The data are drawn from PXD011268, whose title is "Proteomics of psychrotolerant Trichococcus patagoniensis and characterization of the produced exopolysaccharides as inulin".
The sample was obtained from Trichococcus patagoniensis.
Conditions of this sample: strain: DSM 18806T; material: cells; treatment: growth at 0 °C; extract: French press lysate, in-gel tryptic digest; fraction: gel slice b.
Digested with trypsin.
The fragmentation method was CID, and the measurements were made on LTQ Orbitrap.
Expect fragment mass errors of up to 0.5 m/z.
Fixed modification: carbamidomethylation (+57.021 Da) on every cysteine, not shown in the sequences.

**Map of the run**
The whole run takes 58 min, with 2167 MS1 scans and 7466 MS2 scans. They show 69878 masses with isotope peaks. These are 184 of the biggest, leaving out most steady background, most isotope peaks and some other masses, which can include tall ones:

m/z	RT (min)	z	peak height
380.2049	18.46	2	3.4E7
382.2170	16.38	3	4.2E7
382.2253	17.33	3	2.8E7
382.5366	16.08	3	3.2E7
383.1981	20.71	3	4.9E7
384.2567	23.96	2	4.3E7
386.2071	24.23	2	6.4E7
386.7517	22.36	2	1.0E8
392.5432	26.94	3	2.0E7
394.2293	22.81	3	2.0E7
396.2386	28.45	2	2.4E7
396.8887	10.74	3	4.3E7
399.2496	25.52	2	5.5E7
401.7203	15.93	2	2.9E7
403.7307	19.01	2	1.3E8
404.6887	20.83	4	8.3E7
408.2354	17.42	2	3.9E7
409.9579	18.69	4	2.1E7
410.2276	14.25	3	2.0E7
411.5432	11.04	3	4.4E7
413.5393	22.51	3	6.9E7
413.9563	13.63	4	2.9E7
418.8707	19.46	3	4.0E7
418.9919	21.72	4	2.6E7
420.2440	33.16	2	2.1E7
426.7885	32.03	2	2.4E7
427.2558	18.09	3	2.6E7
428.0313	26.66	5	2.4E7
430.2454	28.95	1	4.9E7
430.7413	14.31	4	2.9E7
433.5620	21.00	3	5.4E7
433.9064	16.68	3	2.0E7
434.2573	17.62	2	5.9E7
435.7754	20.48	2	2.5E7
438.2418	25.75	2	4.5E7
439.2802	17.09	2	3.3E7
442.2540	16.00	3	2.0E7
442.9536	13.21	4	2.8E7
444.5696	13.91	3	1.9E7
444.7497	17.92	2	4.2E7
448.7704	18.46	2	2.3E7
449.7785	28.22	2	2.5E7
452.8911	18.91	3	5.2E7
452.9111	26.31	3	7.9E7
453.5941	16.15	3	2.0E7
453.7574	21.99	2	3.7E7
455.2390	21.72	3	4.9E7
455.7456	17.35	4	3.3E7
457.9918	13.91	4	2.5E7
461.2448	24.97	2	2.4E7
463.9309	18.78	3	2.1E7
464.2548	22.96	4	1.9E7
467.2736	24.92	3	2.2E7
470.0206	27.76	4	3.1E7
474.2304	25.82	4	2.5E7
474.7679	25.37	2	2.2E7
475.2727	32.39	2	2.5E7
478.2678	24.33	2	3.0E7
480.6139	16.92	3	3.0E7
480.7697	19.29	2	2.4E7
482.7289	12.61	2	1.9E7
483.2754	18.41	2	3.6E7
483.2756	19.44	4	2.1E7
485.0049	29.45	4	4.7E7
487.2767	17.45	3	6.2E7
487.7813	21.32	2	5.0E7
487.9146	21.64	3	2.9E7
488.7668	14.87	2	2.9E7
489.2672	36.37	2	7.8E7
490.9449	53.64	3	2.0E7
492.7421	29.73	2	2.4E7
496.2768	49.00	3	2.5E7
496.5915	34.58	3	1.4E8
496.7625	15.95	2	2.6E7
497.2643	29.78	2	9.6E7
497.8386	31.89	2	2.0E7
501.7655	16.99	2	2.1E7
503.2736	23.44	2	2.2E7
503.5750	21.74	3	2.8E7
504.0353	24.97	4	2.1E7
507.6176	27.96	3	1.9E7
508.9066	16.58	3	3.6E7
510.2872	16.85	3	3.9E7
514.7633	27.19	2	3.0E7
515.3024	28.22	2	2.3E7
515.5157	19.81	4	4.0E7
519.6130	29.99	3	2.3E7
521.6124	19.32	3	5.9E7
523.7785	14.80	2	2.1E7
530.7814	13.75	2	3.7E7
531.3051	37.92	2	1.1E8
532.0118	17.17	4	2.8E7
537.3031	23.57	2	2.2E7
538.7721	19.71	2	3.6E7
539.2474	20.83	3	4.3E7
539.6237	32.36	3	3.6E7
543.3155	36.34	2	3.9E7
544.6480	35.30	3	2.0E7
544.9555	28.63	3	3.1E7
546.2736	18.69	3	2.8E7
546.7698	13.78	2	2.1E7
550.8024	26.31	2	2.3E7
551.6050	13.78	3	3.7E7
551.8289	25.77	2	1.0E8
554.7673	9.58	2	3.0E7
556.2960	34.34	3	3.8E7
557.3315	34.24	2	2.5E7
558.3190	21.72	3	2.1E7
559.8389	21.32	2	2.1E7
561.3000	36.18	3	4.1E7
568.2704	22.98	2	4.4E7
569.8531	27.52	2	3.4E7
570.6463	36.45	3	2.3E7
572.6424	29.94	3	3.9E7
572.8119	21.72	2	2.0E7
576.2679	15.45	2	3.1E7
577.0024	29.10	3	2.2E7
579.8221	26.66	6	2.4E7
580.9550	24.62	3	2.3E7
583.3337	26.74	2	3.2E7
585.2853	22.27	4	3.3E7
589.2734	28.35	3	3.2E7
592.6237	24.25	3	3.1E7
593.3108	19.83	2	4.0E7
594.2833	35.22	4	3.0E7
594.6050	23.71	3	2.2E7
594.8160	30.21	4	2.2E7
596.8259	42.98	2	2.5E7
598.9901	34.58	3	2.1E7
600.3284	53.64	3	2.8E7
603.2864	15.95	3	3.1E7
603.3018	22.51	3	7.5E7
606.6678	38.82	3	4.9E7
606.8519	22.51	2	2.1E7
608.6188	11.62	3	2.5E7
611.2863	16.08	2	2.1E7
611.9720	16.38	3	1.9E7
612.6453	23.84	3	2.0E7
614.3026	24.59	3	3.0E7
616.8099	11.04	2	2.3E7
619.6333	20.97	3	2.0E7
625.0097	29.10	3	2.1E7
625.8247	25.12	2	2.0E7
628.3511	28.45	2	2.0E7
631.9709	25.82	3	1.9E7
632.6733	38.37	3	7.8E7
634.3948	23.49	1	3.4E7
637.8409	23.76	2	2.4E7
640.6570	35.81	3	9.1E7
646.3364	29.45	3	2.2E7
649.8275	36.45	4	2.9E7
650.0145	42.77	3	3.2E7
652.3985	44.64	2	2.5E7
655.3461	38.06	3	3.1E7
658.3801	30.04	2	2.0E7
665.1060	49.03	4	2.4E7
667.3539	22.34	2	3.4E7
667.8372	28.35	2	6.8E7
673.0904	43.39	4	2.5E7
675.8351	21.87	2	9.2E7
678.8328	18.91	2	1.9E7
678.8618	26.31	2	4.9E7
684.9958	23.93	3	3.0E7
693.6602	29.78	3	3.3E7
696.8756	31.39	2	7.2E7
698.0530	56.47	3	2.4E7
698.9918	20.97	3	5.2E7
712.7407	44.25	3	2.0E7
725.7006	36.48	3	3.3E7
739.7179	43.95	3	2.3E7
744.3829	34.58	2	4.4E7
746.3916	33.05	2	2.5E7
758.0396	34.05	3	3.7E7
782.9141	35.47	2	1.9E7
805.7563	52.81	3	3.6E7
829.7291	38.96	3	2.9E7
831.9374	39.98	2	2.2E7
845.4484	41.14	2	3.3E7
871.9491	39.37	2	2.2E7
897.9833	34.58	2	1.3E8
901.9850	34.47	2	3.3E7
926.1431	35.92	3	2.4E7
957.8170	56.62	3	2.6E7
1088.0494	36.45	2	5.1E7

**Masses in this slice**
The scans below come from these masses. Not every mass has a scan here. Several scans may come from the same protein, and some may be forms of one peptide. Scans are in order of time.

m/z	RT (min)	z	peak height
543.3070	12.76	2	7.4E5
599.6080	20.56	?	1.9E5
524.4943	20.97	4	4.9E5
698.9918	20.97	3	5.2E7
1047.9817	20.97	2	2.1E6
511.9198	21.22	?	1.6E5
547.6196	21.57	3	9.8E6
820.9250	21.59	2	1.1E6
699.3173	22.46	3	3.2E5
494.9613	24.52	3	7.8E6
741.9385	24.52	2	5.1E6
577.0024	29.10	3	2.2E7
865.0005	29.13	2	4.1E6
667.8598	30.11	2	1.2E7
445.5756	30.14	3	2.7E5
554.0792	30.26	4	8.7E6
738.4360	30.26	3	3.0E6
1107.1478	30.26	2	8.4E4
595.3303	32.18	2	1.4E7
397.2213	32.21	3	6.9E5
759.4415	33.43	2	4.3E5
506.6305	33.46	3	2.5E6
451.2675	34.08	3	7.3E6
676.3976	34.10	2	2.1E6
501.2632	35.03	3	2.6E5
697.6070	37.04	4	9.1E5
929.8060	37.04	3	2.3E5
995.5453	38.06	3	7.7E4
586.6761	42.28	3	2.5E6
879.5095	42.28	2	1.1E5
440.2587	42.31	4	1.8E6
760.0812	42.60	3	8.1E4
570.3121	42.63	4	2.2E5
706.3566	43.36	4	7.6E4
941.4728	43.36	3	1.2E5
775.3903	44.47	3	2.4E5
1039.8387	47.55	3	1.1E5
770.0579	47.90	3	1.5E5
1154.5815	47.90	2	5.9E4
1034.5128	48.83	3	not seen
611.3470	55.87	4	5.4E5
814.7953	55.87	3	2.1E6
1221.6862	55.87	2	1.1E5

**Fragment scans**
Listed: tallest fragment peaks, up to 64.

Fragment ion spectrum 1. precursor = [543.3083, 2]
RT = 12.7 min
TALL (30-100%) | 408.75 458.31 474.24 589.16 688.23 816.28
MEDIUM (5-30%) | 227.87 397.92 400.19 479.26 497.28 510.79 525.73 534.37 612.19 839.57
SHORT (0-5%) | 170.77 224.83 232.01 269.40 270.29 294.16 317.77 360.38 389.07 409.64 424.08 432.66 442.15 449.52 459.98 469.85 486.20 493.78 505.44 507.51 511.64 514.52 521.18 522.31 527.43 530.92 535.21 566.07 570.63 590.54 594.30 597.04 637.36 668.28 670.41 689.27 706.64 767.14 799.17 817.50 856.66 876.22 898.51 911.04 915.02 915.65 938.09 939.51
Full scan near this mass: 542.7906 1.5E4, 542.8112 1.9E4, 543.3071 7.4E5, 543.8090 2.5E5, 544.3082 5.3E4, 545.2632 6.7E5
Marked peaks:
y2 232.01
y4 474.24
y5 589.16
y6 688.23
y7 816.28
y7++ 408.75
y8++ 458.31
b5 497.28
b6 612.19
b5-H2O 479.26
b6-H2O 594.30
p-H2O++ 534.37
y6 M+1 689.27
Peptide matches: {"GLVKVDNQGR": "near certain, 99%"}
Protein: Dihydrolipoyl dehydrogenase (C8U37_101220, A0A2T5IRC5)

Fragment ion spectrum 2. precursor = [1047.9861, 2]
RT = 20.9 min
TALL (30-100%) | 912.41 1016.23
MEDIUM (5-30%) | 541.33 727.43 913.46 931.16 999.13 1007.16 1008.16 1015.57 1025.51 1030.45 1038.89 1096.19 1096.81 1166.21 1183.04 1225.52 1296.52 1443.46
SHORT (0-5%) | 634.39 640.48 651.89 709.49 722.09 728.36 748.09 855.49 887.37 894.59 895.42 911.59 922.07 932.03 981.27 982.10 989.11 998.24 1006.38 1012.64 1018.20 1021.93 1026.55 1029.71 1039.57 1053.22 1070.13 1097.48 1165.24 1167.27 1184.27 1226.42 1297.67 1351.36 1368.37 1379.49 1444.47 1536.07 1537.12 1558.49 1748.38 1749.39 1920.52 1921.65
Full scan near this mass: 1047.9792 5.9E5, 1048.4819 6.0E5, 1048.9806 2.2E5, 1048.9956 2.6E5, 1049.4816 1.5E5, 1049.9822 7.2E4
Marked peaks:
y5 541.33
y7 727.43
y8 855.49
y9 912.41
y10 1025.51
y12 1225.52
y13 1296.52
y14 1443.46
y17++ 887.37
y18++ 931.16
y19++ 1012.64
b9 999.13
b13 1368.37
b9-H2O 981.27
b10-NH3 1053.22
b13-NH3 1351.36
p-H2O++ 1038.89
y7 M+1 728.36
y9 M+1 913.46
y10 M+1 1026.55
y12 M+1 1226.42
y13 M+1 1297.67
y14 M+1 1444.47
Peptide matches: {"AYSNTDM[+15.9949]AEAIGQSVGHTAR": "near certain, 99%"}
Protein: Pyruvate kinase (C8U37_10753, A0A2T5ILI6)

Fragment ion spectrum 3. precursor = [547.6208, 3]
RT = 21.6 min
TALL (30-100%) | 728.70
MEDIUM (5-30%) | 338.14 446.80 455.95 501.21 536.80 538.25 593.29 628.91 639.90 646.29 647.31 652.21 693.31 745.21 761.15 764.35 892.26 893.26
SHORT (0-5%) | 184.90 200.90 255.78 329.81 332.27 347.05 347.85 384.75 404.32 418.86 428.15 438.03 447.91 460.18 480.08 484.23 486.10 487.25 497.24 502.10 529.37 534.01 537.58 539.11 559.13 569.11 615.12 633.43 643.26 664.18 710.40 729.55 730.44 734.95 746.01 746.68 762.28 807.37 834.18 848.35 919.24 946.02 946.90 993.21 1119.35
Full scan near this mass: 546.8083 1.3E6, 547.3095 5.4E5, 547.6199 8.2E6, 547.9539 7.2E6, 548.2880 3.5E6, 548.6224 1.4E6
Marked peaks:
y2 338.14
y7 807.37
y7++ 404.32
y9++ 501.21
y10++ 536.80
y11++ 593.29
y12++ 628.91
y13++ 693.31
y14++ 728.70
y15++ 764.35
b2 184.90
b5 455.95
b6 569.11
b9 834.18
b14++ 652.21
Peptide matches: {"IAAEAIAGHPSAVDYR": "near certain, 99%"}
Protein: Dihydrolipoyl dehydrogenase (C8U37_101220, A0A2T5IRC5)

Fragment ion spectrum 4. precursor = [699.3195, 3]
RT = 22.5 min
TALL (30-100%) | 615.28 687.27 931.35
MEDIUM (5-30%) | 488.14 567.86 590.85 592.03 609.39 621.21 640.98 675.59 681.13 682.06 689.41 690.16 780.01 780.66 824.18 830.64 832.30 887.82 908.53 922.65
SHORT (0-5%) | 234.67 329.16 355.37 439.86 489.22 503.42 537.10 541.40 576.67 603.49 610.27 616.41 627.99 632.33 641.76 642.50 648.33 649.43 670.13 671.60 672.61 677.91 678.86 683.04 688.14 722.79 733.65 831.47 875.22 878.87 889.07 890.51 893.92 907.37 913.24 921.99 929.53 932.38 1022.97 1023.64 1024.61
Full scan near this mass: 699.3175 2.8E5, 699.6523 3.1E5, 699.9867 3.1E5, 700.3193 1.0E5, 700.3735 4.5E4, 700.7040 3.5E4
Against scan 2, this peptide measures about 0.98 Da heavier. Recurring here: scan 2's y5, y17++ and y18++.
Marked peaks:
y5 541.40
y16++ 830.64
y17++ 887.82
y18++ 931.35
b5 537.10
y18-H2O++ 922.65
y18-H2O+++ 615.28
b12++ or y18+++ 621.21
Peptide matches: {"AYSNTDM[+15.9949]AEAIGQ[+0.9840]SVGHTAR": "likely, 75%"}
Protein: Pyruvate kinase (C8U37_10753, A0A2T5ILI6), if the peptide is right

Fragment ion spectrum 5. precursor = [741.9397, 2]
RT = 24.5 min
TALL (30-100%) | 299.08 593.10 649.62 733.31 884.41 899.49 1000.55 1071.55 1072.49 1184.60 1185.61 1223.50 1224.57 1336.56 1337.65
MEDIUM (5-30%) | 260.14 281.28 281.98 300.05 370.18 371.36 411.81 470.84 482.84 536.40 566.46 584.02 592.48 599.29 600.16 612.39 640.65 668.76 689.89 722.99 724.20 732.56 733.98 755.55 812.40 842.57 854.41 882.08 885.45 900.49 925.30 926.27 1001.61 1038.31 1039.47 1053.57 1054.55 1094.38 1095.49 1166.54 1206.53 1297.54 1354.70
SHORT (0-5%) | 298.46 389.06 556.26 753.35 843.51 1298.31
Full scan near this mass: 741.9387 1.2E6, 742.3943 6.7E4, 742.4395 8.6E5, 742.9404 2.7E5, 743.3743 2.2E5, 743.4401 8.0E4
Marked peaks:
y2 260.14
y3 389.06
y5 599.29
y6 755.55
y7 842.57
y8 899.49
y9 1000.55
y10 1071.55
y10++ 536.40
y11 1184.60
y11++ 593.10
y12 1297.54
y12++ 649.62
b3 299.08
b9 884.41
b11 1094.38
b12 1223.50
b12++ 612.39
b13 1336.56
y10-H2O 1053.57
y11-H2O 1166.54
b3-NH3 281.98
b12-NH3 1206.53
a6 556.26
b6 or y11-H2O++ 584.02
p-H2O++ 733.31
y5 M+1 600.16
y7 M+1 843.51
b9 M+1 885.45
y8 M+1 900.49
y9 M+1 1001.61
y10 M+1 1072.49
b11 M+1 1095.49
y11 M+1 1185.61
b12 M+1 1224.57
b13 M+1 1337.65
Peptide matches: {"NAIIATGSRPIEIK": "near certain, 99%"}
Protein: Dihydrolipoyl dehydrogenase (C8U37_101220, A0A2T5IRC5)

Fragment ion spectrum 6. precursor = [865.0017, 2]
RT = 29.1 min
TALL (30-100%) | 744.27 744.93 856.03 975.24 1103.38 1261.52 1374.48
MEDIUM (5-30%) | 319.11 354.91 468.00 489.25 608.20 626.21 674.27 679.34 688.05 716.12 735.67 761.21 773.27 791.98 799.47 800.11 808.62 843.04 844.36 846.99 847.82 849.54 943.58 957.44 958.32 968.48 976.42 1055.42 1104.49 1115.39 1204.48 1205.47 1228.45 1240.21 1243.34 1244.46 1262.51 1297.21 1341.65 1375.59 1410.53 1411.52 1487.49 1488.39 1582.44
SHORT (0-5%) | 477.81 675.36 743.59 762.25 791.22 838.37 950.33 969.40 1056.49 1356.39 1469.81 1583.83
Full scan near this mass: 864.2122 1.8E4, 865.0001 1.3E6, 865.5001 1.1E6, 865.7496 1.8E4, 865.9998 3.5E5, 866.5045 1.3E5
Marked peaks:
y3 319.11
y5 489.25
y7 674.27
y8 761.21
y10 975.24
y11 1103.38
y12 1204.48
y13 1261.52
y14 1374.48
y14++ 688.05
y15 1487.49
y15++ 744.27
y16++ 808.62
b3 354.91
b4 468.00
b6 626.21
b9 968.48
b10 1055.42
b14 1410.53
b16 1582.44
y10-H2O 957.44
y13-H2O 1243.34
y14-H2O 1356.39
b6-H2O 608.20
b9-H2O 950.33
p-H2O++ 856.03
y7 M+1 675.36
y8 M+1 762.25
b9 M+1 969.40
y10 M+1 976.42
b10 M+1 1056.49
y11 M+1 1104.49
y12 M+1 1205.47
y13 M+1 1262.51
y14 M+1 1375.59
b14 M+1 1411.52
y15 M+1 1488.39
Peptide matches: {"IQLIGTKLTSGQGIGDK": "near certain, 99%"}
Protein: Pyruvate kinase (C8U37_10753, A0A2T5ILI6)

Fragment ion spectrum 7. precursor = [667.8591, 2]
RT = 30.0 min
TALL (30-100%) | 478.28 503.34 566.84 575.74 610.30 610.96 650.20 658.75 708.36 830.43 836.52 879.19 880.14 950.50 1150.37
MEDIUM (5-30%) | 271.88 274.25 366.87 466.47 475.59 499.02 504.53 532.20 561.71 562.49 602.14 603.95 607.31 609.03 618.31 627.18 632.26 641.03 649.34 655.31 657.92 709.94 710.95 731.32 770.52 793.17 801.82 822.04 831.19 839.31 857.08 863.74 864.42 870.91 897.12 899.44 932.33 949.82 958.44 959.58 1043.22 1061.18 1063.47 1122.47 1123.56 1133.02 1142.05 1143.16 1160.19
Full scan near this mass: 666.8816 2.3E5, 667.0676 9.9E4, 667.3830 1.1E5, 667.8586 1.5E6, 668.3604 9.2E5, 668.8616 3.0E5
Marked peaks:
y2 274.25
y4 478.28
y5 607.31
y6 708.36
y7 836.52
y8 950.50
y9 1063.47
y10++ 575.74
b6-NH3 610.30
p-H2O++ 658.75
Peptide matches: {"ALSLNQTEGFVR": "near certain, 99%"}
Protein: Dihydrolipoyl dehydrogenase (C8U37_101220, A0A2T5IRC5)

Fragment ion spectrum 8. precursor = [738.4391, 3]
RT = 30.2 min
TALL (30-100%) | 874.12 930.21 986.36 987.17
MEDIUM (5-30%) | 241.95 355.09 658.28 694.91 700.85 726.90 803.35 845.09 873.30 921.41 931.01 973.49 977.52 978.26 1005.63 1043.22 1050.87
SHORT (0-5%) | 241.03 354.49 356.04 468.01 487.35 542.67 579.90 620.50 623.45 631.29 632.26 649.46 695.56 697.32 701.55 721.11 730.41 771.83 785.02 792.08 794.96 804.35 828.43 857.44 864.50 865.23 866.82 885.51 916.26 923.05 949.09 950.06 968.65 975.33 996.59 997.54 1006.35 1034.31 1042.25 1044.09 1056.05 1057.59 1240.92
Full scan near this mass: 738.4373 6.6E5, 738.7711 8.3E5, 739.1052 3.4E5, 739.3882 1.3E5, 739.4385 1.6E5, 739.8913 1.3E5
Relative to scan 6, this peptide measures about 484.31 Da heavier. The peaks in common include scan 6's b3 and b9. Shifted by that mass, divided by the ion's charge: scan 6's y3 to 803.35 (y8 here), y5 to 973.49 (y10 here), y14++ to 930.21 (y19++ here), y15++ to 986.36 (y20++ here).
Marked peaks:
y6 631.29
y8 803.35
y10 973.49
y12++ 579.90
y13++ 623.45
y15++ 730.41
y17++ 845.09
y18++ 873.30
y19++ 930.21
y20++ 986.36
y20+++ 658.28
y21+++ 700.85
b2 241.95
b3 355.09
b9 968.65
b19++ 949.09
b20++ 1005.63
y20-NH3++ 978.26
y19-NH3++ or y19-H2O++ 921.41
b3 M+1 356.04
y6 M+1 632.26
y8 M+1 804.35
Peptide matches: {"IQLIGTKLTSGQGIGDKSVIGK": "near certain, 99%"}
Protein: Pyruvate kinase (C8U37_10753, A0A2T5ILI6)

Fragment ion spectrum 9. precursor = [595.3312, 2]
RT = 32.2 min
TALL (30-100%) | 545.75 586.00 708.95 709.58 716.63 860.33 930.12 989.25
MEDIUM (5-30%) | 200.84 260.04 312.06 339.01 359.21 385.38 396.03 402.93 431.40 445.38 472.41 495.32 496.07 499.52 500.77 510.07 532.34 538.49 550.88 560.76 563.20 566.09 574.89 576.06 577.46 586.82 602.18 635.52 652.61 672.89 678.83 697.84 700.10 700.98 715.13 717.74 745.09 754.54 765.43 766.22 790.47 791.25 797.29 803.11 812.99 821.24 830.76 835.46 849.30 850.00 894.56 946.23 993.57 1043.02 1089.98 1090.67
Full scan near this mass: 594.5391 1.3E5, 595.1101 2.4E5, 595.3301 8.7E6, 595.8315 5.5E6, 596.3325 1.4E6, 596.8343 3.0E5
Marked peaks:
y2 260.04
y3 359.21
y4 472.41
y6 745.09
y7 860.33
y8 989.25
y8++ 495.32
y9 1090.67
y9++ 545.75
b2 200.84
b8 930.12
b3-H2O 312.06
b6-H2O 700.10
p-H2O++ 586.00
b6-H2O M+1 700.98
Peptide matches: {"VTEDCILVLK": "near certain, 99%"}
Protein: Pyruvate kinase (C8U37_10753, A0A2T5ILI6)

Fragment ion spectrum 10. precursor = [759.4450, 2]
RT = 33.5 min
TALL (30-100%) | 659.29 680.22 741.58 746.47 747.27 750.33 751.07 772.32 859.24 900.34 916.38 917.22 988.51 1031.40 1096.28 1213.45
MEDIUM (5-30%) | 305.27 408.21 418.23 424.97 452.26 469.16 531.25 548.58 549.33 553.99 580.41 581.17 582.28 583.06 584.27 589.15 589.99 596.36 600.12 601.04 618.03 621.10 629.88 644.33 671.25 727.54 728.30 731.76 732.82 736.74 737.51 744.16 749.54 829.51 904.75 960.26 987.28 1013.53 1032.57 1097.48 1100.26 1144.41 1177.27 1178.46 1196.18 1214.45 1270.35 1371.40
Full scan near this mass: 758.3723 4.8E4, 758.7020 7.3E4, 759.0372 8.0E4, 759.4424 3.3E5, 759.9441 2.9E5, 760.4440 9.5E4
Marked peaks:
y4 418.23
y5 531.25
y6 659.29
y7 772.32
y8 900.34
y9 1031.40
y10 1144.41
y11++ 629.88
y12++ 680.22
b6 618.03
b8 859.24
b9 987.28
b10 1100.26
b11 1213.45
b12 1270.35
b13 1371.40
b5-H2O 469.16
b6-H2O 600.12
p-H2O++ 750.33
p-NH3++ 751.07
y9 M+1 1032.57
b11 M+1 1214.45
Peptide matches: {"GTTNLMKIQLIGTK": "near certain, 99%"}
Protein: Pyruvate kinase (C8U37_10753, A0A2T5ILI6)

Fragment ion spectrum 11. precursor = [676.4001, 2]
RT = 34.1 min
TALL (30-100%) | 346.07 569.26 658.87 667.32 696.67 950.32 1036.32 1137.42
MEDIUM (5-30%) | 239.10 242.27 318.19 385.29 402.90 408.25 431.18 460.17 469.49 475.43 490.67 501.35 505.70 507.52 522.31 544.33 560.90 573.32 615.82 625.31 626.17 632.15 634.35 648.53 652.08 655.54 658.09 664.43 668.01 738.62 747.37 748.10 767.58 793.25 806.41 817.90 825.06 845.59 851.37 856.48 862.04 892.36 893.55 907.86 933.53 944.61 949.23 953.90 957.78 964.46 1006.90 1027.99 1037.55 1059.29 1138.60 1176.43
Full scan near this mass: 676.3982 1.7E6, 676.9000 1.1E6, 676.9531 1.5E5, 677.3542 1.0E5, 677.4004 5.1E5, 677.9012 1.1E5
Marked peaks:
y4 501.35
y5 664.43
y6 793.25
y7 892.36
y8 949.23
y9 1036.32
y10 1137.42
y10++ 569.26
b4 402.90
b5 460.17
b8 851.37
b9 964.46
p-H2O++ 667.32
y7 M+1 893.55
y10 M+1 1138.60
Peptide matches: {"TLTSGVEYLLKK": "near certain, 99%"}
Protein: Dihydrolipoyl dehydrogenase (C8U37_101220, A0A2T5IRC5)

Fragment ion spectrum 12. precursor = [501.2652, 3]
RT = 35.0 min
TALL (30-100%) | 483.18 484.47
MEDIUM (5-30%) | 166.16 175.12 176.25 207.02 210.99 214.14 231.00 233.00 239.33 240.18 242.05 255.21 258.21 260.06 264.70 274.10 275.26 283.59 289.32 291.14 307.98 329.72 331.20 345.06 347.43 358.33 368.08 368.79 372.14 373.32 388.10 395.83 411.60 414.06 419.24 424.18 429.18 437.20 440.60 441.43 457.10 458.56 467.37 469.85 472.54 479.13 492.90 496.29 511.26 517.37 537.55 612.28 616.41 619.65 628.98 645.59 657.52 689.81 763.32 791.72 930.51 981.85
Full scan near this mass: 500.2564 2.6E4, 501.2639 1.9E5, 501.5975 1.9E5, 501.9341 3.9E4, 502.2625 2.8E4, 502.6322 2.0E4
Marked peaks: nothing assigned
Peptide matches: unassigned

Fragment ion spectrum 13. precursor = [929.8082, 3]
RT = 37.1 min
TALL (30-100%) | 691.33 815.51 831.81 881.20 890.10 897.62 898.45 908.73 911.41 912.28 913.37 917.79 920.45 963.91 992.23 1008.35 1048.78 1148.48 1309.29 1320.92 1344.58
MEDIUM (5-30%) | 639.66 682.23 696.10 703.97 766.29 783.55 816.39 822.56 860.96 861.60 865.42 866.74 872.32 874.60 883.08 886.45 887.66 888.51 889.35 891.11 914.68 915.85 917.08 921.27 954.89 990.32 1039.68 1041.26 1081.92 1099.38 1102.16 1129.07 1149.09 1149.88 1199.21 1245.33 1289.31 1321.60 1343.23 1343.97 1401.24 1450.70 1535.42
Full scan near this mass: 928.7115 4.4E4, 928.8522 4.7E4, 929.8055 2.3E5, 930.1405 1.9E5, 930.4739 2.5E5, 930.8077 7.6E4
Marked peaks:
y6 691.33
y8 861.60
y9 1008.35
b18++ 963.91
b20++ 1048.78
b25++ 1320.92
Peptide matches: {"ALISAGHHYQEALDSSVFGITTENVK": "very likely, 90%"}
Protein: Dihydrolipoyl dehydrogenase (C8U37_101220, A0A2T5IRC5)

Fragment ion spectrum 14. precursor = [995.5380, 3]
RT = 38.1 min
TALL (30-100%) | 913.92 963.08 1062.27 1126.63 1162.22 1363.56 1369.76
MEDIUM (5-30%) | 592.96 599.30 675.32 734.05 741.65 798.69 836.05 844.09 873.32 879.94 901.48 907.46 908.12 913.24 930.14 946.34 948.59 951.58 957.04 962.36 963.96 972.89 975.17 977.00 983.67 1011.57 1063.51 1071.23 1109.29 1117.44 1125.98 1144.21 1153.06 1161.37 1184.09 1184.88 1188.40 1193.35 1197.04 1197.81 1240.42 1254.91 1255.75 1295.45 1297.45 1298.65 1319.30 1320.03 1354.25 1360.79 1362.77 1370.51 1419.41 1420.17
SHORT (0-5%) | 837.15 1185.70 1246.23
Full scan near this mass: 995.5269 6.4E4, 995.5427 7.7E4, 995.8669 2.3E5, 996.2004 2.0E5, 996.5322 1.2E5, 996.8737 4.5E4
Relative to scan 5, this peptide measures about 1501.73 Da heavier. Recurring here: scan 5's y5 and y11++. Shifted by that mass, divided by the ion's charge: that scan's b12++ to 1363.56 (b25++ here).
Marked peaks:
y5 599.30
y11++ 592.96
y17++ 930.14
y18++ 1011.57
y19++ 1062.27
y20++ 1125.98
y22++ 1197.04
y23++ 1254.91
y24++ 1319.30
y25++ 1369.76
y25+++ 913.92
b24++ 1298.65
b25++ 1363.56
b26++ 1420.17
b9-NH3 946.34
b25-H2O++ 1354.25
y16++ or y24+++ 879.94
y11 or b22-H2O++ 1184.88
Peptide matches: {"VFTEDAAQTYTFKNAIIATGSRPIEIK": "near certain, 99%"}
Protein: Dihydrolipoyl dehydrogenase (C8U37_101220, A0A2T5IRC5)

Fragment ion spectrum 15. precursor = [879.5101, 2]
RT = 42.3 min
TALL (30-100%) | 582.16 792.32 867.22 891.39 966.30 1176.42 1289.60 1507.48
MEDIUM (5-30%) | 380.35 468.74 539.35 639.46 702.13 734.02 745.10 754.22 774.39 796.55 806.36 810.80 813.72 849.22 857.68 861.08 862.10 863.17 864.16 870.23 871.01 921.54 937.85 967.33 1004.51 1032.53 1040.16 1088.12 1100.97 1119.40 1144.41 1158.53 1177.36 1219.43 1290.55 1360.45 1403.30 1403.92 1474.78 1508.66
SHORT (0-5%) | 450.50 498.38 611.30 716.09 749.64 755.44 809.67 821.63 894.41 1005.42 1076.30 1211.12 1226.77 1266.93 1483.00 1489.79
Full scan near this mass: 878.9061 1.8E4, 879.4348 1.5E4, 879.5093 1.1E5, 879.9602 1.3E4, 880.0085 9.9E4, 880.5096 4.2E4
Marked peaks:
y5 539.35
y8 792.32
y9 891.39
y10 1004.51
y11 1119.40
y12 1176.42
y13 1289.60
y14 1360.45
y15 1507.48
y16++ 810.80
b5 582.16
b6 639.46
b7 754.22
b8 867.22
b9 966.30
b12 1219.43
b15 1474.78
b16++ 806.36
y12-H2O 1158.53
y15-H2O 1489.79
b8-H2O 849.22
a6 611.30
p-H2O++ 870.23
b9 M+1 967.33
y10 M+1 1005.42
y12 M+1 1177.36
y15 M+1 1508.66
Peptide matches: {"HIFAIGDIVPGVALAHK": "near certain, 99%"}
Protein: Dihydrolipoyl dehydrogenase (C8U37_101220, A0A2T5IRC5)

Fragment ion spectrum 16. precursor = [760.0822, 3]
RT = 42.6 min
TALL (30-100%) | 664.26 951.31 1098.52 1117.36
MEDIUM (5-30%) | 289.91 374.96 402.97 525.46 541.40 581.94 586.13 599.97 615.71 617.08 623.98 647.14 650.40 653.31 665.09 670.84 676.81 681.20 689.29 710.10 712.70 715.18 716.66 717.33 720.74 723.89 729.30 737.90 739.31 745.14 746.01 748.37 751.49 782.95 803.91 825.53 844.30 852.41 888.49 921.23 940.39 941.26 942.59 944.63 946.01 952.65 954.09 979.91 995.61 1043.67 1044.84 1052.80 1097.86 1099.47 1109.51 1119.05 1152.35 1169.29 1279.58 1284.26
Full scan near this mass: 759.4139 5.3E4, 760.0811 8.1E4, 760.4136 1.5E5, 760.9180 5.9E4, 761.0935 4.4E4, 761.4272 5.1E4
Marked peaks:
y7++ 402.97
y8 951.31
y9 1098.52
y12++ 670.84
b7 825.53
b9 995.61
b10 1109.51
b12++ 664.26
b13++ 737.90
b15++ 852.41
b19++ 1052.80
b19-H2O++ 1043.67
y9 M+1 1099.47
Peptide matches: {"KNKVEIILGNAFFNDGETLR": "near certain, 99%"}
Protein: Dihydrolipoyl dehydrogenase (C8U37_101220, A0A2T5IRC5)

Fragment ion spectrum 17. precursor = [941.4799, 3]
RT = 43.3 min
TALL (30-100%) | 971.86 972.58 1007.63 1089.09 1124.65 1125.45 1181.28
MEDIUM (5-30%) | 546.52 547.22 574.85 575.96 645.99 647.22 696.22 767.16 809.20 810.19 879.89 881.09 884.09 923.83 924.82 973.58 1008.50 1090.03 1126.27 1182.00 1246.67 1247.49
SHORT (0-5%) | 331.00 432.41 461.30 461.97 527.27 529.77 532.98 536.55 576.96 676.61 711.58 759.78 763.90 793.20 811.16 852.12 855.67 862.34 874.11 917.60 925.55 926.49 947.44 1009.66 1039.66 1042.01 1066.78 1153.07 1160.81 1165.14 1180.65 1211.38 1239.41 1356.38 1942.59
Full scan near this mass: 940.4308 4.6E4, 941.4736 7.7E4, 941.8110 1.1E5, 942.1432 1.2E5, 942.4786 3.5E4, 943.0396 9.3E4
Marked peaks:
y15++ 874.11
y16++ 923.83
y17++ 971.86
y18++ 1007.63
y19++ 1089.09
y20++ 1124.65
y22++ 1246.67
b3 331.00
b4 461.97
b5 574.85
b6 645.99
b7 809.20
b11 1239.41
b21++ 1182.00
b8-H2O 862.34
b14-H2O++ 759.78
a5 547.22
a11 1211.38
b5 M+1 575.96
Peptide matches: {"IGCMIAYAPVYPLSAKPEDVWSAQR": "very likely, 90%"}
Protein: 6-phospho-beta-glucosidase (C8U37_11916, A0A2T5IDT7)

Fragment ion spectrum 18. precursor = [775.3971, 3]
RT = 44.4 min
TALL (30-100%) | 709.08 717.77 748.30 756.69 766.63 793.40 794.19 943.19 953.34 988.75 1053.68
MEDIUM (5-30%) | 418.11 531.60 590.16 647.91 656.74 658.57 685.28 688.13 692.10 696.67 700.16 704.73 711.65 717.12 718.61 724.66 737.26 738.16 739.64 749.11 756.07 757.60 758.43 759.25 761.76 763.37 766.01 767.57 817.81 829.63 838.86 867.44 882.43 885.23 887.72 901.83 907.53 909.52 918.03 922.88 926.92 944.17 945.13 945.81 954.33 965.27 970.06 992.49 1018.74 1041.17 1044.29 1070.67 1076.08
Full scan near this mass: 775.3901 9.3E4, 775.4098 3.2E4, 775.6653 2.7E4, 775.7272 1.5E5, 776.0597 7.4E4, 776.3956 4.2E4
Marked peaks:
y4 418.11
y6 590.16
y7 737.26
y9 907.53
y18++ 926.92
y21++ 1053.68
b15++ 766.01
y8 or b16++ 794.19
Peptide matches: {"AM[+15.9949]PGVAFTDPELATIGFTAAEAK": "very likely, 90%"}
Protein: Dihydrolipoyl dehydrogenase (C8U37_101220, A0A2T5IRC5)

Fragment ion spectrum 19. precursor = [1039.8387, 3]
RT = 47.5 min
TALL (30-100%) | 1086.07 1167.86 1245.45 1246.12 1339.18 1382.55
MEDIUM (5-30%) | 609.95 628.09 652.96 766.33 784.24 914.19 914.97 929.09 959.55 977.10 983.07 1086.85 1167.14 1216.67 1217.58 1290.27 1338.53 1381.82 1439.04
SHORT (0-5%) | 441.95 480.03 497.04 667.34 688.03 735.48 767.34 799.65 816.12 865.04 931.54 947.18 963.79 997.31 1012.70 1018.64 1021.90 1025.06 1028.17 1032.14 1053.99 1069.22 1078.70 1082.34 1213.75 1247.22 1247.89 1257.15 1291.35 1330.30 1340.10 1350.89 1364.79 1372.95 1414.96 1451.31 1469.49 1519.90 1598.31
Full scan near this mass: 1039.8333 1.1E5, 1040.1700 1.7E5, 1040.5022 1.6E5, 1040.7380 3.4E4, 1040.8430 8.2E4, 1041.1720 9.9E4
Marked peaks:
y9 1069.22
y13 1469.49
y16++ 914.19
y17++ 963.79
y19++ 1086.07
y20++ 1167.86
y21++ 1216.67
y22++ 1245.45
y23++ 1338.53
y24++ 1382.55
y25+++ 959.55
b5 441.95
b6 628.09
b8 784.24
b9 947.18
b12 1290.27
b19++ 1025.06
b20++ 1082.34
b25++ 1414.96
y13-H2O 1451.31
b12 M+1 1291.35
Peptide matches: {"GLALSWGVYPFVTEKPDSTDEM[+15.9949]M[+15.9949]ELAAK": "near certain, 99%"}
Protein: Pyruvate kinase (C8U37_10753, A0A2T5ILI6)

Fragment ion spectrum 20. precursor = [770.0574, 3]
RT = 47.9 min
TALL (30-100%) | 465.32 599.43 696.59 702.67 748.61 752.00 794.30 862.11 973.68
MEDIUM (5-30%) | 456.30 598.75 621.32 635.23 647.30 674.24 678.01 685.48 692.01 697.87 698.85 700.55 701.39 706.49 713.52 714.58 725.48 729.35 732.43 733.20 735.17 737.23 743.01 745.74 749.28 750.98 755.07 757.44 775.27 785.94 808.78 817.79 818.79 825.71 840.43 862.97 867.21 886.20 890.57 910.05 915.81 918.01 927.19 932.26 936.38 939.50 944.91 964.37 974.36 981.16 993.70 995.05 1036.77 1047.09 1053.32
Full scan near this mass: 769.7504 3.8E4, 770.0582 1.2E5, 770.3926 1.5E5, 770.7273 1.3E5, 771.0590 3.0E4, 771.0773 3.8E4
Marked peaks:
y7 737.23
y8 794.30
y18++ 927.19
b5 456.30
b7 674.24
b8 775.27
Peptide matches: {"AMPGVAFTDPELATIGFTAAEAK": "very likely, 90%"}
Protein: Dihydrolipoyl dehydrogenase (C8U37_101220, A0A2T5IRC5)

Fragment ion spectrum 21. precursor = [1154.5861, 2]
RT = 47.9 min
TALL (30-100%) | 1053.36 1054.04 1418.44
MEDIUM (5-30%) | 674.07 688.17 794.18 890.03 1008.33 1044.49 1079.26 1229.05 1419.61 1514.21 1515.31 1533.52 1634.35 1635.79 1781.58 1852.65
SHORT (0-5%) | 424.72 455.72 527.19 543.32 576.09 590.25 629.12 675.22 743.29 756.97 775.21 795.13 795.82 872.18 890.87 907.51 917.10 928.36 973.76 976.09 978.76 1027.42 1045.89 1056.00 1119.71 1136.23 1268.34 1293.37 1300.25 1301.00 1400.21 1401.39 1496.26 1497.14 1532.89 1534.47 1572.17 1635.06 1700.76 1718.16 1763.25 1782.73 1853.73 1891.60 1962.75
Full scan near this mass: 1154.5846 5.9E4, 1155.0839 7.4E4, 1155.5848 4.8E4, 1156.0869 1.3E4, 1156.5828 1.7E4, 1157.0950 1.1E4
Same neutral mass as scan 20, at another charge and at about the same time. The peaks in common include scan 20's b7, b8 and y8.
Marked peaks:
y6 590.25
y8 794.18
y10 1008.33
y11 1079.26
y14 1418.44
y15 1533.52
y16 1634.35
y17 1781.58
y18 1852.65
y19++ 976.09
y21++ 1053.36
b7 674.07
b8 775.21
b9 890.03
b13 1300.25
y21-H2O++ 1044.49
b7 M+1 675.22
y8 M+1 795.13
b9 M+1 890.87
y14 M+1 1419.61
y15 M+1 1534.47
y17 M+1 1782.73
y18 M+1 1853.73
Peptide matches: {"AMPGVAFTDPELATIGFTAAEAK": "near certain, 99%"}
Protein: Dihydrolipoyl dehydrogenase (C8U37_101220, A0A2T5IRC5)

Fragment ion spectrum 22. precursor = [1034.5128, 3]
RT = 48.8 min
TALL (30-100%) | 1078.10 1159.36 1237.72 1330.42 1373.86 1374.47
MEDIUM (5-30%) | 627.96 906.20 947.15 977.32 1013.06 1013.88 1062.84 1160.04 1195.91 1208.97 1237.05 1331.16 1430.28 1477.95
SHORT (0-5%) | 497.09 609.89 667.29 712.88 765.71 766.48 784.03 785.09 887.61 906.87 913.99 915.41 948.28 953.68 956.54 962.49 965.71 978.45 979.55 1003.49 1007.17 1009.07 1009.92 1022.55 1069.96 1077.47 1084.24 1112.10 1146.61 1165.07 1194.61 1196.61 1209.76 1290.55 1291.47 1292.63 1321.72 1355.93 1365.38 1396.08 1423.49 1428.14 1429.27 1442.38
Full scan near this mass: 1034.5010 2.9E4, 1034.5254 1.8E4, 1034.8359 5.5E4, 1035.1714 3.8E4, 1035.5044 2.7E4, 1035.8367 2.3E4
Marked peaks:
y19++ 1078.10
y20++ 1159.36
y21++ 1208.97
y22++ 1237.72
y23++ 1330.42
y24++ 1374.47
b12 1290.55
y17-H2O++ 947.15
b12 M+1 1291.47
Peptide matches: {"GLALSWGVYPFVTEKPDSTDEM[+15.9949]MELAAK": "toss-up, 45%", "GLALSWGVYPFVTEKPDSTDEMM[+15.9949]ELAAK": "toss-up, 40%"}
Protein: Pyruvate kinase (C8U37_10753, A0A2T5ILI6)

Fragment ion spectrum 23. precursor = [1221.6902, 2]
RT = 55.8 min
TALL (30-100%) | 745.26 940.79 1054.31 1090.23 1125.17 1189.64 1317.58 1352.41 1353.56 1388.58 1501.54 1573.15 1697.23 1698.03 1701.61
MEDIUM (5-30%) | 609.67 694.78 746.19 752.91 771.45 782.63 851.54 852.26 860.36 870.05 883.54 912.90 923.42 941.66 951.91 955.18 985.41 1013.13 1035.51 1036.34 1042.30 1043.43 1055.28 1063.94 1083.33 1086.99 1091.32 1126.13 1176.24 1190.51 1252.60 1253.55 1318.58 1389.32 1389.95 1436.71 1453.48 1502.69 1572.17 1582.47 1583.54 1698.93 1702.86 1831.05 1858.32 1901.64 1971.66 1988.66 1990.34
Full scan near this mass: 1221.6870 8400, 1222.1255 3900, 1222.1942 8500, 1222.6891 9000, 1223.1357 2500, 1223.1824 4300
Relative to scan 9, this peptide measures about 1252.72 Da heavier. The peaks in common include scan 9's y6, y7 and y9. Moved by the same mass: scan 9's b2 to 1453.48 (b15 here).
Marked peaks:
y6 745.26
y7 860.36
y9 1090.23
y10 1189.64
y11 1317.58
y12 1388.58
y12++ 694.78
y13 1501.54
y15 1701.61
y15++ 851.54
y17 1901.64
y18 1988.66
y20++ 1086.99
b9 870.05
b11 1054.31
b12 1125.17
b13 1253.55
b14 1352.41
b15 1453.48
b16 1582.47
y18-NH3 1971.66
b9-H2O 852.26
b11-H2O 1036.34
b20++ or y19-H2O++ 1042.30
y6 M+1 746.19
b11 M+1 1055.28
y9 M+1 1091.32
b12 M+1 1126.13
y10 M+1 1190.51
y11 M+1 1318.58
b14 M+1 1353.56
y13 M+1 1502.69
Peptide matches: {"AVVALSAEEAIAKVTEDCILVLK": "near certain, 99%"}
Protein: Pyruvate kinase (C8U37_10753, A0A2T5ILI6)

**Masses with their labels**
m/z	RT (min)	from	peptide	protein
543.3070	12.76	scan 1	GLVKVDNQGR	Dihydrolipoyl dehydrogenase (A0A2T5IRC5)
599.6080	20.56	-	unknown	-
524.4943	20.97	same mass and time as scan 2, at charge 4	AYSNTDM[+15.9949]AEAIGQSVGHTAR	Pyruvate kinase (A0A2T5ILI6)
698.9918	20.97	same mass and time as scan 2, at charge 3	AYSNTDM[+15.9949]AEAIGQSVGHTAR	Pyruvate kinase (A0A2T5ILI6)
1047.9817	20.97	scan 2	AYSNTDM[+15.9949]AEAIGQSVGHTAR	Pyruvate kinase (A0A2T5ILI6)
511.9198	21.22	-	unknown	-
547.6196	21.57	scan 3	IAAEAIAGHPSAVDYR	Dihydrolipoyl dehydrogenase (A0A2T5IRC5)
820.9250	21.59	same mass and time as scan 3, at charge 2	IAAEAIAGHPSAVDYR	Dihydrolipoyl dehydrogenase (A0A2T5IRC5)
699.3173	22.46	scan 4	AYSNTDM[+15.9949]AEAIGQ[+0.9840]SVGHTAR (uncertain)	Pyruvate kinase (A0A2T5ILI6), if the peptide is right
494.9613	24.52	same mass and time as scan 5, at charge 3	NAIIATGSRPIEIK	Dihydrolipoyl dehydrogenase (A0A2T5IRC5)
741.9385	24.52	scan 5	NAIIATGSRPIEIK	Dihydrolipoyl dehydrogenase (A0A2T5IRC5)
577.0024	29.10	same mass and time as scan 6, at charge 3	IQLIGTKLTSGQGIGDK	Pyruvate kinase (A0A2T5ILI6)
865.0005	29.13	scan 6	IQLIGTKLTSGQGIGDK	Pyruvate kinase (A0A2T5ILI6)
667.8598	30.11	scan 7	ALSLNQTEGFVR	Dihydrolipoyl dehydrogenase (A0A2T5IRC5)
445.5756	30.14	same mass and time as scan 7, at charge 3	ALSLNQTEGFVR	Dihydrolipoyl dehydrogenase (A0A2T5IRC5)
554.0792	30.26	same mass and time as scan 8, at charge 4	IQLIGTKLTSGQGIGDKSVIGK	Pyruvate kinase (A0A2T5ILI6)
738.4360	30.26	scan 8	IQLIGTKLTSGQGIGDKSVIGK	Pyruvate kinase (A0A2T5ILI6)
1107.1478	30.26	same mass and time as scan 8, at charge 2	IQLIGTKLTSGQGIGDKSVIGK	Pyruvate kinase (A0A2T5ILI6)
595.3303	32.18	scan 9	VTEDCILVLK	Pyruvate kinase (A0A2T5ILI6)
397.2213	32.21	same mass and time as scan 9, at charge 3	VTEDCILVLK	Pyruvate kinase (A0A2T5ILI6)
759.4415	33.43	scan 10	GTTNLMKIQLIGTK	Pyruvate kinase (A0A2T5ILI6)
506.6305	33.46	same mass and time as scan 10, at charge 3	GTTNLMKIQLIGTK	Pyruvate kinase (A0A2T5ILI6)
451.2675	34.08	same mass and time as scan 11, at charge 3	TLTSGVEYLLKK	Dihydrolipoyl dehydrogenase (A0A2T5IRC5)
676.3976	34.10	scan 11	TLTSGVEYLLKK	Dihydrolipoyl dehydrogenase (A0A2T5IRC5)
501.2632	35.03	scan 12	unknown	-
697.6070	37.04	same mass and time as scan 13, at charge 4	ALISAGHHYQEALDSSVFGITTENVK	Dihydrolipoyl dehydrogenase (A0A2T5IRC5)
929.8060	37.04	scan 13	ALISAGHHYQEALDSSVFGITTENVK	Dihydrolipoyl dehydrogenase (A0A2T5IRC5)
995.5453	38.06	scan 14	VFTEDAAQTYTFKNAIIATGSRPIEIK	Dihydrolipoyl dehydrogenase (A0A2T5IRC5)
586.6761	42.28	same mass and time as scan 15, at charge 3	HIFAIGDIVPGVALAHK	Dihydrolipoyl dehydrogenase (A0A2T5IRC5)
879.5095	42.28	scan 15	HIFAIGDIVPGVALAHK	Dihydrolipoyl dehydrogenase (A0A2T5IRC5)
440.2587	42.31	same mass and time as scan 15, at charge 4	HIFAIGDIVPGVALAHK	Dihydrolipoyl dehydrogenase (A0A2T5IRC5)
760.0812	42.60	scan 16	KNKVEIILGNAFFNDGETLR	Dihydrolipoyl dehydrogenase (A0A2T5IRC5)
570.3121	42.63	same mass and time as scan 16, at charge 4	KNKVEIILGNAFFNDGETLR	Dihydrolipoyl dehydrogenase (A0A2T5IRC5)
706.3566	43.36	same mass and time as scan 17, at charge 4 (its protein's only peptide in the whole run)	IGCMIAYAPVYPLSAKPEDVWSAQR	6-phospho-beta-glucosidase (A0A2T5IDT7) (rests on one peptide)
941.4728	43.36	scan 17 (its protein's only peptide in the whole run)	IGCMIAYAPVYPLSAKPEDVWSAQR	6-phospho-beta-glucosidase (A0A2T5IDT7) (rests on one peptide)
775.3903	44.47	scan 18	AM[+15.9949]PGVAFTDPELATIGFTAAEAK	Dihydrolipoyl dehydrogenase (A0A2T5IRC5)
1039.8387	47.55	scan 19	GLALSWGVYPFVTEKPDSTDEM[+15.9949]M[+15.9949]ELAAK	Pyruvate kinase (A0A2T5ILI6)
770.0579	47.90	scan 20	AMPGVAFTDPELATIGFTAAEAK	Dihydrolipoyl dehydrogenase (A0A2T5IRC5)
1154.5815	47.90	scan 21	AMPGVAFTDPELATIGFTAAEAK	Dihydrolipoyl dehydrogenase (A0A2T5IRC5)
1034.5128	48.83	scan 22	GLALSWGVYPFVTEKPDSTDEM[+15.9949]MELAAK (site uncertain)	Pyruvate kinase (A0A2T5ILI6)
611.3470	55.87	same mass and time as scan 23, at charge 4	AVVALSAEEAIAKVTEDCILVLK	Pyruvate kinase (A0A2T5ILI6)
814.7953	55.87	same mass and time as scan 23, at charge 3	AVVALSAEEAIAKVTEDCILVLK	Pyruvate kinase (A0A2T5ILI6)
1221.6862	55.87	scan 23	AVVALSAEEAIAKVTEDCILVLK	Pyruvate kinase (A0A2T5ILI6)

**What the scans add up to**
- Scans 1, 3, 5, 7, 11, 13, 14, 15, 16, 18, 20 and 21: 10 peptides of Dihydrolipoyl dehydrogenase (C8U37_101220, A0A2T5IRC5). These scans cover residues 57-82, 99-156, 295-304, 309-325, 332-370 and 389-400 of its 468 residues.
- Scans 2, 6, 8, 9, 10, 19, 22 and 23: 7 peptides of Pyruvate kinase (C8U37_10753, A0A2T5ILI6). These scans cover residues 349-368, 409-436 and 462-513 of its 585 residues. Scan 4 may belong here too.